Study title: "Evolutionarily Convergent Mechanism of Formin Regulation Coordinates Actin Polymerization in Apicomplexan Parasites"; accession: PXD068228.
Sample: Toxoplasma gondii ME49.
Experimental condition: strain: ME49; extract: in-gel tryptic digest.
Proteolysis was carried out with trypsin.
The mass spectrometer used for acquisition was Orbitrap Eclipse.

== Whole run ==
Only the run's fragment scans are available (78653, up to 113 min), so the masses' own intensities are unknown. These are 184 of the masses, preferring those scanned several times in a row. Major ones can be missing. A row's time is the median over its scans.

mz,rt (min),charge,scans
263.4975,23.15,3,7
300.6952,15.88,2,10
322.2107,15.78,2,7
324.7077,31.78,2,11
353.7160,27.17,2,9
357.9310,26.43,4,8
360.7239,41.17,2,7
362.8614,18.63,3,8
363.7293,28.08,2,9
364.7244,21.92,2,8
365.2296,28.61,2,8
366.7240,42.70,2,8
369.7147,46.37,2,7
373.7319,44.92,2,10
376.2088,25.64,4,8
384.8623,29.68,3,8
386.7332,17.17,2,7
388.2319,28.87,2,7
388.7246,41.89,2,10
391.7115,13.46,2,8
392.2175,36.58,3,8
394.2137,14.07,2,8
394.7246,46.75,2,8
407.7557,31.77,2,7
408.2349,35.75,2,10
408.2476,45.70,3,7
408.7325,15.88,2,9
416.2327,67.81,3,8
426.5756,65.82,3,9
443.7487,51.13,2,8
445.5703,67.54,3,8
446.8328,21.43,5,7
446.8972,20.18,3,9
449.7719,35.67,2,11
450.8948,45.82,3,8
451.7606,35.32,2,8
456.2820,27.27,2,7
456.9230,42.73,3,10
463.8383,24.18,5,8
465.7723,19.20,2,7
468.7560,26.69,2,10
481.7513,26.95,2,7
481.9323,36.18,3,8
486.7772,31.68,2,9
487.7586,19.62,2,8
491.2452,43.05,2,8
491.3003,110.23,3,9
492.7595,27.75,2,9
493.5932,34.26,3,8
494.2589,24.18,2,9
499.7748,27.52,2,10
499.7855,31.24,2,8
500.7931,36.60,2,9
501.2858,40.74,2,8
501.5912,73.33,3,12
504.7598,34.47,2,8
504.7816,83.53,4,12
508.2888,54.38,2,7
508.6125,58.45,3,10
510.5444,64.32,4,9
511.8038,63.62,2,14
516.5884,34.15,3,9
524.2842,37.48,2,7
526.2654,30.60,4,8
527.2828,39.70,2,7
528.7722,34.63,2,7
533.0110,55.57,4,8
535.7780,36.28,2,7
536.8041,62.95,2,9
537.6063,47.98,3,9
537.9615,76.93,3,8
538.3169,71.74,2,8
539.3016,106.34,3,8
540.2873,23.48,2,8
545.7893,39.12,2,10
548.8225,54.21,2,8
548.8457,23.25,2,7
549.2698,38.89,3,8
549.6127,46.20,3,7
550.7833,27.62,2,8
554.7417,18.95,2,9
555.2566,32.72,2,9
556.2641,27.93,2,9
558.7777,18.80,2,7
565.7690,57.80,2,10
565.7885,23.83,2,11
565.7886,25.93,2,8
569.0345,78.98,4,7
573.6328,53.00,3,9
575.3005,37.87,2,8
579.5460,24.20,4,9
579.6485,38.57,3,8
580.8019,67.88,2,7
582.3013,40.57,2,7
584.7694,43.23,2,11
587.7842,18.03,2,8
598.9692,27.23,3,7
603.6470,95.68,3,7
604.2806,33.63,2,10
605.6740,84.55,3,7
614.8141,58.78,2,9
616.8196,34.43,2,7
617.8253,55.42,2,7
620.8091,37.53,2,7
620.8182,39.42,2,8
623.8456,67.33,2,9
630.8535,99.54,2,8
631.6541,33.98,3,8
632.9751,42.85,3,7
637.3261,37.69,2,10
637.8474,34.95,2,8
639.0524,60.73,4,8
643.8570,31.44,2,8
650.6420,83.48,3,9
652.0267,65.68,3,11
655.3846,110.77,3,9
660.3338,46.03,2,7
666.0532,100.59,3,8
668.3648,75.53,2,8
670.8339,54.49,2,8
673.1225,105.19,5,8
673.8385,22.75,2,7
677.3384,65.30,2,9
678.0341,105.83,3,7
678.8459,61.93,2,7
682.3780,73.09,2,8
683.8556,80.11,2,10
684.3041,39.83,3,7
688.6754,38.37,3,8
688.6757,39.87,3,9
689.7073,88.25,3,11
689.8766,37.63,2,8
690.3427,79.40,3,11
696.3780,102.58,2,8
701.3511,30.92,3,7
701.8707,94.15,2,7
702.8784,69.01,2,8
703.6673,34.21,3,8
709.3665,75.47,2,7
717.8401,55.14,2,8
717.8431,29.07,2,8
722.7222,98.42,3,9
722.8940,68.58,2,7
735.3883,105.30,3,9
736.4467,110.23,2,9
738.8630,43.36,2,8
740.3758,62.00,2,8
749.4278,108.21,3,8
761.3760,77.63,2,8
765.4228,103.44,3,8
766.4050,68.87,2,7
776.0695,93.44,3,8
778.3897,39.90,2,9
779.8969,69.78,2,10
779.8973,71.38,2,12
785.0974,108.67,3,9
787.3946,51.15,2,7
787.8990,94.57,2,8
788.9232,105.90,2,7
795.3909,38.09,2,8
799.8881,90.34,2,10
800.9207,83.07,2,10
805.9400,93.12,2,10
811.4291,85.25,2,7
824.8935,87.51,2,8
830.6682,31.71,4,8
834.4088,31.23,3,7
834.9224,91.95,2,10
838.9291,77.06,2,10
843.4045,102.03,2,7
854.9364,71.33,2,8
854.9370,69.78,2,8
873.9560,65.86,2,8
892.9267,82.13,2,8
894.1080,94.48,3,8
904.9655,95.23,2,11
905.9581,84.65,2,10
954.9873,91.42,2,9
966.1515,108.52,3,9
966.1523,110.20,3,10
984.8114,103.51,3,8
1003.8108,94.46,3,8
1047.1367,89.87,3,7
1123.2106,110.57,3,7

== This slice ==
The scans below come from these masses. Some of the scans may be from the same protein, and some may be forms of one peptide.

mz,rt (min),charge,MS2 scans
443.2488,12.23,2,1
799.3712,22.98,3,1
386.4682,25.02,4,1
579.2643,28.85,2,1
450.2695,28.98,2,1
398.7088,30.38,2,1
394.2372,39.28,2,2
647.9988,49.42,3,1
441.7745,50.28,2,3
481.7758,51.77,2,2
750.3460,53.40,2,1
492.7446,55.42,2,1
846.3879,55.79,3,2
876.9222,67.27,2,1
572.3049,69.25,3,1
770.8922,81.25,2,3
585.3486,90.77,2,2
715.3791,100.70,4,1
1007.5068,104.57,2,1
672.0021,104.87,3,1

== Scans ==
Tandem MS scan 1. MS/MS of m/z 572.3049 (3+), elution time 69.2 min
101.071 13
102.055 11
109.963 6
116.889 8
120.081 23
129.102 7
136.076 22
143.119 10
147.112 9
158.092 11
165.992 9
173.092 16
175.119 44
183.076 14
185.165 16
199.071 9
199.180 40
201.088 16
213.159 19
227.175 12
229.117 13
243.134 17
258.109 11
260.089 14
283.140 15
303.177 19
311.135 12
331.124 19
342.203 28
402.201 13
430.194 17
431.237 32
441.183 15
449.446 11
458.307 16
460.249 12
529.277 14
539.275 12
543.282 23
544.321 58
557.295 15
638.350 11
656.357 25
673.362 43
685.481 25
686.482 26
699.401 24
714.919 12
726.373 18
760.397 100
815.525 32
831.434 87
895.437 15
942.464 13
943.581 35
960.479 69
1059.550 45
Leading candidate: LLSGDAVVEASELQQR
Assignment confidence: 99%
Assignments: 101.071 immonium Q, 102.055 immonium E, 158.092 y1-17, 173.092 internal-EA-28, 175.119 y1, 183.076 internal-EA-18, 199.180 a2, 201.088 internal-EA, 227.175 b2, 229.117 internal-VE, 243.134 internal-EL, 260.089 internal-SGD, 303.177 y2, 331.124 internal-SGDA, 431.237 y3, 539.275 b6-18, 544.321 y4, 557.295 b6, 638.350 b7-18, 656.357 b7, 673.362 y5, 760.397 y6, 831.434 y7, 942.464 y8-18, 960.479 y8, 1059.550 y9

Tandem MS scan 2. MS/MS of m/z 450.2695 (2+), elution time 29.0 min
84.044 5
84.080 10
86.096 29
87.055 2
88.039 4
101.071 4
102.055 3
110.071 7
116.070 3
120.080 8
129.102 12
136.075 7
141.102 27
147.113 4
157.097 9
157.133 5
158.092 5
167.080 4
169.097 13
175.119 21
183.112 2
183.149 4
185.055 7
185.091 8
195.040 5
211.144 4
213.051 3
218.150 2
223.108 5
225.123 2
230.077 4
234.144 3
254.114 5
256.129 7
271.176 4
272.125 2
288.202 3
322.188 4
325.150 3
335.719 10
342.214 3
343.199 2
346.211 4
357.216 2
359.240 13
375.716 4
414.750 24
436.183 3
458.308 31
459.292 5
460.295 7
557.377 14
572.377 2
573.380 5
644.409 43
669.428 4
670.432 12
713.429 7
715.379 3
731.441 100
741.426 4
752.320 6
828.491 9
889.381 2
Leading candidate: APSSVVAIR
Assignment confidence: 99%
Assignments: 86.096 immonium L/I, 141.102 a2, 157.097 internal-PS-28, 158.092 y1-17, 167.080 internal-PS-18, 169.097 b2, 175.119 y1, 185.091 internal-PS, 254.114 internal-PSS-18, 256.129 b3, 271.176 y2-17, 272.125 internal-PSS, 288.202 y2, 325.150 b4-18, 342.214 y3-17, 357.216 y7-18^2+, 359.240 y3, 414.750 y8^2+, 458.308 y4, 557.377 y5, 644.409 y6, 713.429 y7-18, 731.441 y7, 828.491 y8
Apparently also in the isolation window: DNPLIQAK (2+), giving 147.113 y1, 218.150 y2, 230.077 b2, 346.211 y3, 459.292 y4, 572.377 y5, 669.428 y6

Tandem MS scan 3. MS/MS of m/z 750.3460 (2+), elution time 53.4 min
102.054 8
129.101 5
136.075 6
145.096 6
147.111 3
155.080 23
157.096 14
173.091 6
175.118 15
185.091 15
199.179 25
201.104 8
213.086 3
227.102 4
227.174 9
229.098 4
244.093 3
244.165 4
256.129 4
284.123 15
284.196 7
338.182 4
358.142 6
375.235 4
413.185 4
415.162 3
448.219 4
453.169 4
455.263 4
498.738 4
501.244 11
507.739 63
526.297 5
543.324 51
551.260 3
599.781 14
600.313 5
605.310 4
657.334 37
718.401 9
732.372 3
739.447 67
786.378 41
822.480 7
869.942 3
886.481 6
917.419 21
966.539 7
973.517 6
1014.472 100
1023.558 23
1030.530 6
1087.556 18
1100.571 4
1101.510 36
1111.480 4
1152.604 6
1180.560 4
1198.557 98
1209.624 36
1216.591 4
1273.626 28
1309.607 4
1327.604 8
Leading candidate: ATEPSPMEGVYYR
Assignment confidence: 99%
Assignments: 102.054 immonium E, 129.101 internal-GV-28, 136.075 immonium Y, 145.096 a2, 155.080 b2-18, 157.096 internal-GV, 173.091 b2, 175.118 y1, 185.091 internal-PS, 227.102 internal-EP, 284.123 b3-18, 338.182 y2, 358.142 internal-PME, 413.185 internal-PSPM, 415.162 internal-PMEG, 498.738 y8-18^2+, 501.244 y3, 507.739 y8^2+, 551.260 y9^2+, 599.781 y10^2+, 600.313 y4, 657.334 y5, 786.378 y6, 917.419 y7, 1014.472 y8, 1101.510 y9, 1198.557 y10, 1327.604 y11
Apparently also in the isolation window: IIGEGGSM(+15.99)PVPASLR (2+), giving 227.174 b2, 284.196 b3, 375.235 y3, 543.324 y5, 739.447 y7, 886.481 y8, 973.517 y9, 1030.530 y10, 1087.556 y11, 1216.591 y12, 1273.626 y13

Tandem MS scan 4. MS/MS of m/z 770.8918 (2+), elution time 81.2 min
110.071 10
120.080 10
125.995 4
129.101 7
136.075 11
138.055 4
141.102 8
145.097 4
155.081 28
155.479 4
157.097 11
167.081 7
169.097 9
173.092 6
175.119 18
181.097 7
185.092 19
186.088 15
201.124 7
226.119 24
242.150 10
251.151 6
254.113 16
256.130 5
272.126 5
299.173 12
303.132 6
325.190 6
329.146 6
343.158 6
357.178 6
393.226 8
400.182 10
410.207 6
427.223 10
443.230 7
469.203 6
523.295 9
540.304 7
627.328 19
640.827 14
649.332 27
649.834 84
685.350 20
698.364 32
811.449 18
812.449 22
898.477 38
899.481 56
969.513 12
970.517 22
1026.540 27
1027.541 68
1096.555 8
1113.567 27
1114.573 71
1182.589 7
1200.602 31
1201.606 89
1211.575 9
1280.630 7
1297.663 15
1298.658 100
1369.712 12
Leading candidate: ATAPSSGASLASFFAR
Assignment confidence: 99%
Assignments: 120.080 immonium F, 145.097 a2, 155.081 b2-18, 173.092 b2, 175.119 y1, 226.119 b3-18, 254.113 internal-PSS-18, 256.130 internal-APS, 272.126 internal-PSS, 303.132 internal-SSGA, 329.146 internal-PSSG, 357.178 internal-TAPS, 393.226 y3, 400.182 internal-PSSGA, 410.207 b5-18, 540.304 y4, 627.328 y5, 640.827 y13-17^2+, 649.332 y13^2+, 698.364 y6, 811.449 y7, 898.477 y8, 969.513 y9, 1026.540 y10, 1096.555 y11-17, 1113.567 y11, 1182.589 y12-18, 1200.602 y12, 1280.630 y13-17, 1297.663 y13

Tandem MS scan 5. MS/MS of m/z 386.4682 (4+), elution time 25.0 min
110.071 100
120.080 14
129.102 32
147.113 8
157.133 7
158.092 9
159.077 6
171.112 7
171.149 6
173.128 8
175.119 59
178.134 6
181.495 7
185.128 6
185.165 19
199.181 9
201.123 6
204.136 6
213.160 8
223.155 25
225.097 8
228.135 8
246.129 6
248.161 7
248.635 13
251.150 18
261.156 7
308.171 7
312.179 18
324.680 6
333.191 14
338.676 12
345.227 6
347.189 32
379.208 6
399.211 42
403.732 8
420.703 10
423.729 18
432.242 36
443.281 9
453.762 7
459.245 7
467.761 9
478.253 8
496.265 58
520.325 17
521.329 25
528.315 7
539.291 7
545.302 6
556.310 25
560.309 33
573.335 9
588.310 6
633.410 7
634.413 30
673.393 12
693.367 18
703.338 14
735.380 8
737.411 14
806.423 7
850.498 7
Leading candidate: KGEAGLHLGALPSHR
Assignment confidence: 99%
Assignments: 110.071 immonium H, 157.133 internal-AL-28, 158.092 y1-17, 171.112 internal-GL, 175.119 y1, 185.128 internal-AL, 223.155 internal-LH-28, 225.097 internal-SH, 248.635 y4^2+, 251.150 internal-LH, 308.171 internal-GLH, 312.179 y2, 338.676 b7-17^2+, 347.189 b7^2+, 379.208 internal-AGLH, 399.211 y3, 403.732 b8^2+, 423.729 b9-17^2+, 432.242 b9^2+, 459.245 b10-17^2+, 467.761 b10^2+, 478.253 y4-18, 496.265 y4, 528.315 a6, 539.291 b6-17, 556.310 b6, 693.367 b7, 737.411 y7, 850.498 y8

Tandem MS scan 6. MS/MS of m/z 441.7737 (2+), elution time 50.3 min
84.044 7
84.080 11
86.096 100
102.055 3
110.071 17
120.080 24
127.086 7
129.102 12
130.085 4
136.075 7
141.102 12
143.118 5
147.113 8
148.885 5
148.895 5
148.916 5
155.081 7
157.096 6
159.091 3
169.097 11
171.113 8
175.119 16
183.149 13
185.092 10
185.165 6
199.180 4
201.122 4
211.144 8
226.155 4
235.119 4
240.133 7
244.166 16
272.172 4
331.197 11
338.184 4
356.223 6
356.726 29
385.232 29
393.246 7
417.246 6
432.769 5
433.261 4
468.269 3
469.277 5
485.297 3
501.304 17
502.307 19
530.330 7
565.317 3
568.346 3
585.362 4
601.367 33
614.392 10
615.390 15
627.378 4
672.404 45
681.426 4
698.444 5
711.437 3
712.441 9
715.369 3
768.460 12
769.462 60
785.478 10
Leading candidate: LPAALLER
Assignment confidence: 99%
Assignments: 84.044 immonium E-18, 86.096 immonium L/I, 102.055 immonium E, 141.102 internal-PA-28, 169.097 internal-PA, 175.119 y1, 183.149 a2, 211.144 b2, 240.133 internal-PAA, 385.232 y7^2+, 417.246 y3, 432.769 prec-18^2+, 433.261 prec-17^2+, 530.330 y4, 601.367 y5, 672.404 y6, 769.462 y7

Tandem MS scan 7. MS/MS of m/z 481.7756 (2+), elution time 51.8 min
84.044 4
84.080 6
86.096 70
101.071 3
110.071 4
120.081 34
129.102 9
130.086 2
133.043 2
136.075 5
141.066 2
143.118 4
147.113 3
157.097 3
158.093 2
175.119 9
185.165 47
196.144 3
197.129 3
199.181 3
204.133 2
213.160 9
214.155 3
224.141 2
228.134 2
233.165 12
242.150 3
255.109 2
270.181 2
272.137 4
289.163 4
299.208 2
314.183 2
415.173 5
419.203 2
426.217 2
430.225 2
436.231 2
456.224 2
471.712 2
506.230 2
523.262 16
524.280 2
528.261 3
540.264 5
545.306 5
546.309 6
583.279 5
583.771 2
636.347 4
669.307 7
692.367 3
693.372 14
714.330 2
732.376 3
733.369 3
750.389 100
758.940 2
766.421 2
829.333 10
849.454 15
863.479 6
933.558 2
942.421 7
Leading candidate: LVGGISFNR
Assignment confidence: 99%
Assignments: 86.096 immonium L/I, 120.081 immonium F, 129.102 internal-VG-28, 157.097 internal-VG, 158.093 y1-17, 175.119 y1, 185.165 a2, 213.160 b2, 228.134 internal-GGI, 270.181 b3, 272.137 y2-17, 289.163 y2, 419.203 y3-17, 436.231 y3, 523.262 y4, 636.347 y5, 693.372 y6, 732.376 y7-18, 733.369 y7-17, 750.389 y7, 849.454 y8

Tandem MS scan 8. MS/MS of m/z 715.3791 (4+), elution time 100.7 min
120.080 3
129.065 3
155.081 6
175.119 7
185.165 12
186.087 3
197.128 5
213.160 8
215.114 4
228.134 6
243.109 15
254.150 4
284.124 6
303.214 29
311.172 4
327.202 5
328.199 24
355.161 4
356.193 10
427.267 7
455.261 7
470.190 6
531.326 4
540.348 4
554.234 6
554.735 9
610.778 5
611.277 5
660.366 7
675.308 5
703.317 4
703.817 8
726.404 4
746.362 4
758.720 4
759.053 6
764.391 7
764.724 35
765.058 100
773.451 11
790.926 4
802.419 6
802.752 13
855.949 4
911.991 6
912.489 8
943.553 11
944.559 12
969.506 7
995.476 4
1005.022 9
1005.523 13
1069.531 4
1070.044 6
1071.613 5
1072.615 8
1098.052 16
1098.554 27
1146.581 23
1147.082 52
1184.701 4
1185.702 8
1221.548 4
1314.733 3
Leading candidate: GAGGIVLPGEADLEEHELQGILELDKR
Assignment confidence: 99%
Assignments: 129.065 b2, 175.119 y1, 186.087 b3, 215.114 a4, 243.109 b4, 303.214 y2, 328.199 a5, 356.193 b5, 427.267 a6, 455.261 b6, 531.326 y4, 660.366 y5, 764.391 y20^3+, 773.451 y6, 943.553 y8, 944.559 y8 M+1, 1071.613 y9, 1184.701 y10

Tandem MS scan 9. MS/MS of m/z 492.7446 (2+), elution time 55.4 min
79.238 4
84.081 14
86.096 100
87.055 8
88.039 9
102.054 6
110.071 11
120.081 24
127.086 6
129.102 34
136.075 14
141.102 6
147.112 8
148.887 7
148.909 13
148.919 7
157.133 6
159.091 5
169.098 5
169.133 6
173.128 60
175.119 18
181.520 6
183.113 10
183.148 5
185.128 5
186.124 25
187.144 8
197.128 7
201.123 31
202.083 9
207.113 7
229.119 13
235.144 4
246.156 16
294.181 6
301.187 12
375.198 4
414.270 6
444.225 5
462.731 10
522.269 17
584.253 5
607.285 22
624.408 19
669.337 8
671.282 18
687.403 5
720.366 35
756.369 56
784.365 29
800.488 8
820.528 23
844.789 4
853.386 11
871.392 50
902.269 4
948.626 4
Leading candidate: IDSFFEAR
Assignment confidence: 99%
Assignments: 86.096 immonium L/I, 88.039 immonium D, 102.054 immonium E, 120.081 immonium F, 175.119 y1, 201.123 a2, 229.119 b2, 246.156 y2, 375.198 y3, 522.269 y4, 669.337 y5, 756.369 y6, 853.386 y7-18, 871.392 y7

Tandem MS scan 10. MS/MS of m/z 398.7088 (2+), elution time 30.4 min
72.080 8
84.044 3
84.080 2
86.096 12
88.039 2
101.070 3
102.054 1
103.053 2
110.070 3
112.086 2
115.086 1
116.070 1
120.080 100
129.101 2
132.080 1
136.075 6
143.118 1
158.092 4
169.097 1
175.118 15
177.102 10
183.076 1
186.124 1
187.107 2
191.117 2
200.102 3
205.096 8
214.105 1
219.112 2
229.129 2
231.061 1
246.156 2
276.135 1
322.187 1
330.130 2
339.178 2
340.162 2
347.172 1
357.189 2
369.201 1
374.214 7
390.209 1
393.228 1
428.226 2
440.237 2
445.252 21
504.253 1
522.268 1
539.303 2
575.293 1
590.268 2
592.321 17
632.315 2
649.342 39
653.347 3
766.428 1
Leading candidate: FGFAQAR
Assignment confidence: 99%
Assignments: 84.044 immonium Q-17, 101.070 immonium Q, 112.086 immonium R-17, 120.080 immonium F, 158.092 y1-17, 175.118 y1, 177.102 a2, 191.117 internal-FA-28, 200.102 internal-AQ, 205.096 b2, 219.112 internal-FA, 229.129 y2-17, 246.156 y2, 276.135 internal-GFA, 347.172 internal-FAQ, 357.189 y3-17, 374.214 y3, 428.226 y4-17, 445.252 y4, 575.293 y5-17, 592.321 y5, 632.315 y6-17, 649.342 y6

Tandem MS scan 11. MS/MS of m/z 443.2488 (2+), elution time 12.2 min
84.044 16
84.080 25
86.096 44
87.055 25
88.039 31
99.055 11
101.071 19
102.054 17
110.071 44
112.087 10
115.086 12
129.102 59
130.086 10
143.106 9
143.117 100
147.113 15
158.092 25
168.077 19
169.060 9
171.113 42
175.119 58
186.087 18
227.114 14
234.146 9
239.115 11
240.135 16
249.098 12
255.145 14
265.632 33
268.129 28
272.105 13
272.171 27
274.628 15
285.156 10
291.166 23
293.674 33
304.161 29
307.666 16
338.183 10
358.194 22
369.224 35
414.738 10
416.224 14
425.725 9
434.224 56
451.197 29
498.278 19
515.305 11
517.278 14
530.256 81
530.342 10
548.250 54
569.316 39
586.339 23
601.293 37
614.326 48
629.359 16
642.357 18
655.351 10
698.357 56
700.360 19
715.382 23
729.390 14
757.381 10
Leading candidate: GLEASRPR
Assignment confidence: 99%
Assignments: 84.044 immonium E-18, 86.096 immonium L/I, 102.054 immonium E, 112.087 immonium R-17, 143.117 a2, 158.092 y1-17, 171.113 b2, 175.119 y1, 255.145 y2-17, 272.171 y2, 285.156 y5-17^2+, 293.674 y5^2+, 307.666 b6^2+, 358.194 y6^2+, 414.738 y7^2+, 498.278 y4-17, 515.305 y4, 569.316 y5-17, 586.339 y5, 614.326 b6, 698.357 y6-17, 715.382 y6

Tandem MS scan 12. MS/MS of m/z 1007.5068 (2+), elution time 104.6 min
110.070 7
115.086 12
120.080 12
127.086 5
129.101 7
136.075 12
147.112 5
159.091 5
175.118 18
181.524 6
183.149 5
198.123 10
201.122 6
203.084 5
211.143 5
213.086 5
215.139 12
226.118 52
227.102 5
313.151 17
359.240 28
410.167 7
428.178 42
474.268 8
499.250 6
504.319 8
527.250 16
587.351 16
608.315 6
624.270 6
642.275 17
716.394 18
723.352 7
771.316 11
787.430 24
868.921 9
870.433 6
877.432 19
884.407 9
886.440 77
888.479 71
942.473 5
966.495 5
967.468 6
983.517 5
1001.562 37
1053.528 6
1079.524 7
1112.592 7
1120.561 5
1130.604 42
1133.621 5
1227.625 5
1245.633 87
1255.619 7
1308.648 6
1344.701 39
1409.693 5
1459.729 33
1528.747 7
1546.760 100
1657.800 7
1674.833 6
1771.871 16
Leading candidate: ELPQSDVDEITAELDALR
Assignment confidence: 99%
Assignments: 175.118 y1, 183.149 internal-LP-28, 198.123 internal-PQ-28, 211.143 internal-LP, 215.139 a2, 226.118 internal-PQ, 313.151 internal-PQS, 359.240 y3, 428.178 internal-PQSD, 474.268 y4, 527.250 internal-PQSDV, 587.351 y5, 642.275 internal-PQSDVD, 716.394 y6, 787.430 y7, 877.432 y16-18^2+, 884.407 b8, 886.440 y16^2+, 888.479 y8, 1001.562 y9, 1112.592 y10-18, 1130.604 y10, 1227.625 y11-18, 1245.633 y11, 1344.701 y12, 1459.729 y13, 1528.747 y14-18, 1546.760 y14, 1657.800 y15-17, 1674.833 y15, 1771.871 y16

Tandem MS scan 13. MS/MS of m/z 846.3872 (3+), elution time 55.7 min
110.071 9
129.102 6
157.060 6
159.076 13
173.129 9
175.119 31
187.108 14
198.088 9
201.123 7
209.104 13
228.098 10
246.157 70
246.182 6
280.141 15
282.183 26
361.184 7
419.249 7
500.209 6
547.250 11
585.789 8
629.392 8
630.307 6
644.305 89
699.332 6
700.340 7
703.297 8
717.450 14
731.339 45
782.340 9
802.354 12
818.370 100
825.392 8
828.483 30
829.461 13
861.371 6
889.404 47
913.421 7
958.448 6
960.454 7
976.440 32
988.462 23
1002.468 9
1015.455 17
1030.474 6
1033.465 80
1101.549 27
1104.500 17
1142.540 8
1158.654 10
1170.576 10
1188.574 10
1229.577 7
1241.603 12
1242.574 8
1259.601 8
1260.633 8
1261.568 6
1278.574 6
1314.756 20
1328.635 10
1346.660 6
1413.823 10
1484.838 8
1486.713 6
Leading candidate: VSLVEC(+57.02)HYLSASSAGSASSPGEDAR
Assignment confidence: 99%
Assignments: 110.071 immonium H, 159.076 internal-SA, 173.129 internal-SL-28, 175.119 y1, 187.108 b2, 201.123 internal-SL, 246.157 y2, 282.183 b3-18, 361.184 y3, 547.250 y5, 585.789 b10-18^2+, 630.307 b11^2+, 644.305 y6, 731.339 y7, 818.370 y8, 825.392 b7, 889.404 y9, 976.440 y10, 988.462 b8, 1015.455 y11-18, 1033.465 y11, 1101.549 b9, 1104.500 y12, 1170.576 b10-18, 1188.574 b10, 1241.603 b11-18, 1259.601 b11, 1278.574 y14, 1328.635 b12-18, 1346.660 b12, 1486.713 b14-18

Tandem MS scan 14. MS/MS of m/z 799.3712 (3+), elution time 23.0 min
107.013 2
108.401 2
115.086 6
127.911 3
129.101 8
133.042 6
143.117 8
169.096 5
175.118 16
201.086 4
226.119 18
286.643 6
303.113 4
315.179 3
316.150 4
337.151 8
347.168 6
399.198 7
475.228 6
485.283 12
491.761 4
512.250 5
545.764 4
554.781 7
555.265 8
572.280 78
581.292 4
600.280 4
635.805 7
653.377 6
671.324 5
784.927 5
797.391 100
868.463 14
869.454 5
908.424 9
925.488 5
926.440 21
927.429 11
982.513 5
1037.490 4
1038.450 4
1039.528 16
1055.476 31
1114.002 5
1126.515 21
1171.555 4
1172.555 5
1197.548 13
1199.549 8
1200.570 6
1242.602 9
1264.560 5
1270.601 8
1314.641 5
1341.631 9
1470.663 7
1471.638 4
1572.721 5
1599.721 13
Leading candidate: GLGTRPASQGGGC(+57.02)AAEEPQPGAGDR
Assignment confidence: 99%
Assignments: 133.042 immonium C(cam), 143.117 a2, 169.096 internal-PA, 175.118 y1, 201.086 internal-AE, 226.119 internal-PQ, 286.643 y6^2+, 303.113 internal-C(+57.02)AA, 315.179 internal-GTR, 347.168 y3, 399.198 y8^2+, 475.228 y5, 485.283 b5, 491.761 b11^2+, 572.280 y6, 600.280 b13^2+, 635.805 b14^2+, 653.377 b7, 671.324 b15^2+, 797.391 y8, 868.463 b9, 908.424 y9-18, 925.488 b10, 926.440 y9, 982.513 b11, 1038.450 y10-17, 1039.528 b12, 1055.476 y10, 1126.515 y11, 1197.548 y12, 1199.549 b13, 1242.602 a14, 1270.601 b14, 1341.631 b15, 1470.663 b16, 1471.638 y15, 1599.721 b17

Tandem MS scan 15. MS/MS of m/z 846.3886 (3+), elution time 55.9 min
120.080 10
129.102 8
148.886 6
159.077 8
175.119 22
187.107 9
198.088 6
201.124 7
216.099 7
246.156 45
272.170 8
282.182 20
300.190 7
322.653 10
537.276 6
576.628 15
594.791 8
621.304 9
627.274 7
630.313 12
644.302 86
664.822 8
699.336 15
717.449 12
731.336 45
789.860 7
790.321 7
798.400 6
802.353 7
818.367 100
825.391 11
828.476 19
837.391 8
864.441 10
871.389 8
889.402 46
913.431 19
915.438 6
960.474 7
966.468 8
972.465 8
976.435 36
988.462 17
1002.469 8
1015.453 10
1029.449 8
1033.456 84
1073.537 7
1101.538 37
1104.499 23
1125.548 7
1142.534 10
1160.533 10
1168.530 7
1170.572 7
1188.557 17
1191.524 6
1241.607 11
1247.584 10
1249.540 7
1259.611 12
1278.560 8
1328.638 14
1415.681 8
The same precursor as scan 13 and at about the same time. Shared peaks include that scan's y6, y7, y8, y9, y10, y11, y12 and y14.
Leading candidate: VSLVEC(+57.02)HYLSASSAGSASSPGEDAR
Assignment confidence: 99%
Assignments: 159.077 internal-SA, 175.119 y1, 187.107 b2, 198.088 internal-SAG-18, 201.124 internal-SL, 216.099 internal-SAG, 246.156 y2, 282.182 b3-18, 300.190 b3, 322.653 y6^2+, 594.791 b10^2+, 621.304 b11-18^2+, 627.274 y6-17, 630.313 b11^2+, 644.302 y6, 664.822 b12-18^2+, 731.336 y7, 818.367 y8, 825.391 b7, 871.389 y9-18, 889.402 y9, 976.435 y10, 988.462 b8, 1015.453 y11-18, 1033.456 y11, 1101.538 b9, 1104.499 y12, 1170.572 b10-18, 1188.557 b10, 1191.524 y13, 1241.607 b11-18, 1259.611 b11, 1278.560 y14, 1328.638 b12-18, 1415.681 b13-18

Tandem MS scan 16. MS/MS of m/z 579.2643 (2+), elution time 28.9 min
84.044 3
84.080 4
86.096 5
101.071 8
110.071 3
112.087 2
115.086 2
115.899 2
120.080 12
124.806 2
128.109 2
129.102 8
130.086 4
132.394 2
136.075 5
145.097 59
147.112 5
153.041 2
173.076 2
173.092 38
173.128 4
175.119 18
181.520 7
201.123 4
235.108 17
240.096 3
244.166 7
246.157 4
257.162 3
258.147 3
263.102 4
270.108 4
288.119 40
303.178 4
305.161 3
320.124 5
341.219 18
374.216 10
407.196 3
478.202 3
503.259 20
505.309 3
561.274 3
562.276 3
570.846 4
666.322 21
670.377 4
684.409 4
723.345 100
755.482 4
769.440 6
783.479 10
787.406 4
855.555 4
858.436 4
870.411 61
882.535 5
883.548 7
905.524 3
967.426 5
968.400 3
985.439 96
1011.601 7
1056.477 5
Leading candidate: TADFGYEQAR
Assignment confidence: 99%
Assignments: 84.044 immonium E-18, 101.071 immonium Q, 112.087 immonium R-17, 120.080 immonium F, 136.075 immonium Y, 145.097 a2, 173.092 b2, 175.119 y1, 235.108 internal-DF-28, 246.157 y2, 263.102 internal-DF, 270.108 b3-18, 288.119 b3, 320.124 internal-DFG, 374.216 y3, 503.259 y4, 666.322 y5, 723.345 y6, 870.411 y7, 967.426 y8-18, 985.439 y8, 1056.477 y9

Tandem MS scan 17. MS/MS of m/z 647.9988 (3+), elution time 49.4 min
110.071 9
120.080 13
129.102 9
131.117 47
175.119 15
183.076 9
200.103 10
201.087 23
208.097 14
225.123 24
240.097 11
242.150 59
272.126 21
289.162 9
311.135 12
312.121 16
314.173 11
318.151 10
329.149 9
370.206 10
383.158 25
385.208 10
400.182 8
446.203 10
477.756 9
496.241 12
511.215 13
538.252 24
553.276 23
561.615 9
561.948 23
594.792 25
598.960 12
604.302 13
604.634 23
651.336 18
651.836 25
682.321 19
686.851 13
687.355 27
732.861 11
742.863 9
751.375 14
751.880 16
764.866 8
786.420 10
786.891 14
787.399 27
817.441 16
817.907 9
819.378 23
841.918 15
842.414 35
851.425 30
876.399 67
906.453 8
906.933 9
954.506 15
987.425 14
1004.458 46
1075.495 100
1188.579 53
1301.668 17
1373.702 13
Leading candidate: LQQAEALLAQGHETYNR
Assignment confidence: 99%
Assignments: 110.071 immonium H, 175.119 y1, 183.076 internal-AE-18, 200.103 internal-QA, 201.087 internal-AE, 225.123 b2-17, 242.150 b2, 272.126 internal-AEA, 289.162 y2, 311.135 internal-QAE-18, 314.173 internal-EAL, 329.149 internal-QAE, 370.206 b3, 385.208 internal-AEAL, 400.182 internal-QAEA, 538.252 y9^2+, 553.276 y4, 594.792 y10^2+, 651.336 y11^2+, 651.836 y11^2+ M+1, 682.321 y5, 686.851 y12^2+, 742.863 y13-17^2+, 751.375 y13^2+, 751.880 y13^2+ M+1, 786.891 y14^2+, 819.378 y6, 841.918 y15-18^2+, 842.414 y15-17^2+, 876.399 y7, 987.425 y8-17, 1004.458 y8, 1075.495 y9, 1188.579 y10, 1301.668 y11

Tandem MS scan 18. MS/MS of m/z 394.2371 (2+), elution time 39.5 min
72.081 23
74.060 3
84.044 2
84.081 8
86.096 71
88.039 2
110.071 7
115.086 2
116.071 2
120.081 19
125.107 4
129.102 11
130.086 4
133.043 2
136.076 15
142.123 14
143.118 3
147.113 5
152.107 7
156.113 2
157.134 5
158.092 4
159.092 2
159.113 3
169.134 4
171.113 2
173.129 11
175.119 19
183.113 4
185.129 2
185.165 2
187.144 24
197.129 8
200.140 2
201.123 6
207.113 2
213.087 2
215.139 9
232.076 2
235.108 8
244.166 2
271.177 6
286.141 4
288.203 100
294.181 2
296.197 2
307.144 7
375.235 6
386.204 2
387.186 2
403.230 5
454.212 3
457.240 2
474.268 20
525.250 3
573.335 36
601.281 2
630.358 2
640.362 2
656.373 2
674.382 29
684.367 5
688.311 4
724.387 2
Leading candidate: LSAVEIR
Assignment confidence: 35%
Also possible: LSAVELR (35%); SLLEGIR (20%)
Assignments under the best match: 72.081 immonium V, 84.044 immonium E-18, 86.096 immonium L/I, 143.118 internal-AV-28, 158.092 y1-17, 171.113 internal-AV, 173.129 a2, 175.119 y1, 183.113 b2-18, 201.123 b2, 244.166 a3, 271.177 y2-17, 288.203 y2, 294.181 y5^2+, 387.186 internal-SAVE, 656.373 y6-18, 674.382 y6

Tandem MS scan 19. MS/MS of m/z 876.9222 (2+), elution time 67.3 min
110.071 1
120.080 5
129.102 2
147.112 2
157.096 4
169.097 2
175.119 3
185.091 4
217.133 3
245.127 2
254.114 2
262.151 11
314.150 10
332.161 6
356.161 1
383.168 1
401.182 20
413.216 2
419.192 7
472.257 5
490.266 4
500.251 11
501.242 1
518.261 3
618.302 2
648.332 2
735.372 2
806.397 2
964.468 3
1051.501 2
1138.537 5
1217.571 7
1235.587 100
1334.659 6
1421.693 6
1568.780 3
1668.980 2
Leading candidate: SPFSVPSSSAASALSDSR
Assignment confidence: 99%
Assignments: 120.080 immonium F, 157.096 a2, 175.119 y1, 185.091 b2, 245.127 y2-17, 262.151 y2, 314.150 b3-18, 332.161 b3, 401.182 b4-18, 419.192 b4, 490.266 a5, 500.251 b5-18, 518.261 b5, 618.302 y13^2+, 648.332 y6, 735.372 y7, 806.397 y8, 964.468 y10, 1051.501 y11, 1138.537 y12, 1217.571 y13-18, 1235.587 y13, 1334.659 y14, 1421.693 y15, 1568.780 y16

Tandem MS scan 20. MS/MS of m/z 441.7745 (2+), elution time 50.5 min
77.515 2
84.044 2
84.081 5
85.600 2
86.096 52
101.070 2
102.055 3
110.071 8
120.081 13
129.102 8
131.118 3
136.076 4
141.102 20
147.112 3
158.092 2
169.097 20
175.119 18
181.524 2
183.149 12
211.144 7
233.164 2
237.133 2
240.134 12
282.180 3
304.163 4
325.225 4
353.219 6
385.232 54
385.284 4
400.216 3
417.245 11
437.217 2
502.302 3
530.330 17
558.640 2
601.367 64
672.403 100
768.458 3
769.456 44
Same precursor as scan 6 and at about the same time. The peaks in common include scan 6's b2, y1, y3, y4, y5, y6, y7 and y7^2+.
Leading candidate: LPAALLER
Assignment confidence: 99%
Assignments: 84.044 immonium E-18, 86.096 immonium L/I, 102.055 immonium E, 141.102 internal-PA-28, 158.092 y1-17, 169.097 internal-PA, 175.119 y1, 183.149 a2, 211.144 b2, 240.134 internal-PAA, 282.180 b3, 304.163 y2, 325.225 a4, 353.219 b4, 385.232 y7^2+, 400.216 y3-17, 417.245 y3, 530.330 y4, 601.367 y5, 672.403 y6, 769.456 y7

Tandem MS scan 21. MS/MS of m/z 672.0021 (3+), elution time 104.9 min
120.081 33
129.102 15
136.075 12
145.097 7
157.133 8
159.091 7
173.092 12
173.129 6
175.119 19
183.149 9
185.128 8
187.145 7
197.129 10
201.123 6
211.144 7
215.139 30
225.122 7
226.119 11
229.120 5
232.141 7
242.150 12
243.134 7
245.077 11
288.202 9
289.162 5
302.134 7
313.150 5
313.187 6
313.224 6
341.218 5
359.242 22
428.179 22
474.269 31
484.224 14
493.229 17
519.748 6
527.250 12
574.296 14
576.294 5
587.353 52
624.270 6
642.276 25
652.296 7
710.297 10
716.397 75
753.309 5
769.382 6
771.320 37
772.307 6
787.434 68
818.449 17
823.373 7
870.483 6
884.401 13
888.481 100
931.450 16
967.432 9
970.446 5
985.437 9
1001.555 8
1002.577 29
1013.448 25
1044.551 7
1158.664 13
The same neutral mass as scan 12, in a different charge state and at about the same time. Recurring here: that scan's y1, y3, y4, y5, y6, y7, y8 and y9.
Leading candidate: ELPQSDVDEITAELDALR
Assignment confidence: 99%
Assignments: 145.097 internal-TA-28, 157.133 internal-AL-28, 173.092 internal-TA, 175.119 y1, 183.149 internal-LP-28, 185.128 internal-AL, 201.123 internal-LD-28, 211.144 internal-LP, 215.139 a2, 225.122 b2-18, 226.119 internal-PQ, 229.120 internal-LD, 243.134 b2, 245.077 internal-DE, 288.202 y2, 302.134 internal-SDV, 313.150 internal-PQS, 359.242 y3, 428.179 internal-PQSD, 474.269 y4, 527.250 internal-PQSDV, 587.353 y5, 642.276 internal-PQSDVD, 652.296 b6-18, 716.397 y6, 769.382 b7, 787.434 y7, 884.401 b8, 888.481 y8, 1001.555 y9, 1013.448 b9

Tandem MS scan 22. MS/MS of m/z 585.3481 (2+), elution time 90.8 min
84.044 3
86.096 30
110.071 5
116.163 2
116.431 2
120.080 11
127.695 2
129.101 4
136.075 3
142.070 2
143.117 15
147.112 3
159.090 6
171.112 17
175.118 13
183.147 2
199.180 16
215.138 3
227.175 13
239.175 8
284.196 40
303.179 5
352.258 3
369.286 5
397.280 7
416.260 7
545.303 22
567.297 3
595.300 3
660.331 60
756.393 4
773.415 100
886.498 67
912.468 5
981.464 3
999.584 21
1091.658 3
Leading candidate: GLLLLDELQR
Assignment confidence: 99%
Assignments: 84.044 immonium E-18, 86.096 immonium L/I, 143.117 a2, 171.112 b2, 175.118 y1, 199.180 internal-LL-28, 227.175 internal-LL, 284.196 b3, 303.179 y2, 369.286 a4, 397.280 b4, 416.260 y3, 545.303 y4, 660.331 y5, 756.393 y6-17, 773.415 y6, 886.498 y7, 999.584 y8

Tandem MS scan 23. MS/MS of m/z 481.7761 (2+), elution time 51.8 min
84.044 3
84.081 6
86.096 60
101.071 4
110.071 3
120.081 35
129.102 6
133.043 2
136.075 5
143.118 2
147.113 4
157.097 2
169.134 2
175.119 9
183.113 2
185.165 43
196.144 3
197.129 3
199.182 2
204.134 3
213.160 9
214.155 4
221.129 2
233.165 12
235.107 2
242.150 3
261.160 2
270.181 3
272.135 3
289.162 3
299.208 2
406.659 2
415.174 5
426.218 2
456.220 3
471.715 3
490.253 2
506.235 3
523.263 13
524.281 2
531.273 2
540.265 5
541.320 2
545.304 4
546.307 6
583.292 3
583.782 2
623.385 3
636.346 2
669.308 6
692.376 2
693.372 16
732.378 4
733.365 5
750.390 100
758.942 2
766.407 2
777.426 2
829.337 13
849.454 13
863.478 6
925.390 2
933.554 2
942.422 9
The same precursor as scan 7 and at about the same time. Recurring here: that scan's b3, y1, y2, y4, y5, y6, y7 and y8.
Leading candidate: LVGGISFNR
Assignment confidence: 99%
Assignments: 86.096 immonium L/I, 120.081 immonium F, 129.102 internal-VG-28, 157.097 internal-VG, 175.119 y1, 185.165 a2, 213.160 b2, 235.107 internal-SF, 270.181 b3, 272.135 y2-17, 289.162 y2, 506.235 y4-17, 523.263 y4, 636.346 y5, 693.372 y6, 732.378 y7-18, 733.365 y7-17, 750.390 y7, 849.454 y8

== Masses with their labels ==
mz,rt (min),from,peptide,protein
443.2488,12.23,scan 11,GLEASRPR,AP2VIII2
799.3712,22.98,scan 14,GLGTRPASQGGGC(+57.02)AAEEPQPGAGDR,AP2VIII2
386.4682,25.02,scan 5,KGEAGLHLGALPSHR,AP2VIII2
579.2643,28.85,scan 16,TADFGYEQAR,AP2VIII2
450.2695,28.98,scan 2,APSSVVAIR,Uncharacterized protein (S8FEG9)
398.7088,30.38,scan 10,FGFAQAR,AP2VIII2
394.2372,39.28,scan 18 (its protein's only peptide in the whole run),LSAVEIR (only a guess),"Beta-ketoacyl synthase, N-terminal domain-containing protein (S8GDX1), if the peptide is right (rests on one peptide)"
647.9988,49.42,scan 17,LQQAEALLAQGHETYNR,AP2VIII2
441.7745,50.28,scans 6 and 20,LPAALLER,Uncharacterized protein (S8FEG9)
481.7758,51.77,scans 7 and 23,LVGGISFNR,AP2VIII2
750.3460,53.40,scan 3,ATEPSPMEGVYYR,AP2VIII2
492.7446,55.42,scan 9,IDSFFEAR,Uncharacterized protein (S8FEG9)
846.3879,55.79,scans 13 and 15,VSLVEC(+57.02)HYLSASSAGSASSPGEDAR,Uncharacterized protein (S8FEG9)
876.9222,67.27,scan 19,SPFSVPSSSAASALSDSR,Uncharacterized protein (S8FEG9)
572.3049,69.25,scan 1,LLSGDAVVEASELQQR,AP2VIII2
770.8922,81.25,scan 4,ATAPSSGASLASFFAR,AP2VIII2
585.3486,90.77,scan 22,GLLLLDELQR,Uncharacterized protein (S8FEG9)
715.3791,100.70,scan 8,GAGGIVLPGEADLEEHELQGILELDKR,AP2VIII2
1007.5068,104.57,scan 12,ELPQSDVDEITAELDALR,AP2VIII2
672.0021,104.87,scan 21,ELPQSDVDEITAELDALR,AP2VIII2

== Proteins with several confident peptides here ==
- Scans 1, 3, 4, 5, 7, 8, 10, 11, 12, 14, 16, 17, 21 and 23: 12 peptides of AP2 domain transcription factor AP2VIII-2 (AP2VIII2, S8GJZ9). These scans cover residues 185-202, 339-347, 371-380, 391-406, 476-483, 490-502, 548-564, 631-655, 793-835, 878-884 and 945-959 of its 2503 residues.
- Scans 2, 6, 9, 13, 15, 19, 20 and 22: 6 peptides of Uncharacterized protein (TGME49_297830, S8FEG9). These scans cover residues 99-116, 154-161, 267-275, 400-409, 883-907 and 1194-1201 of its 1297 residues.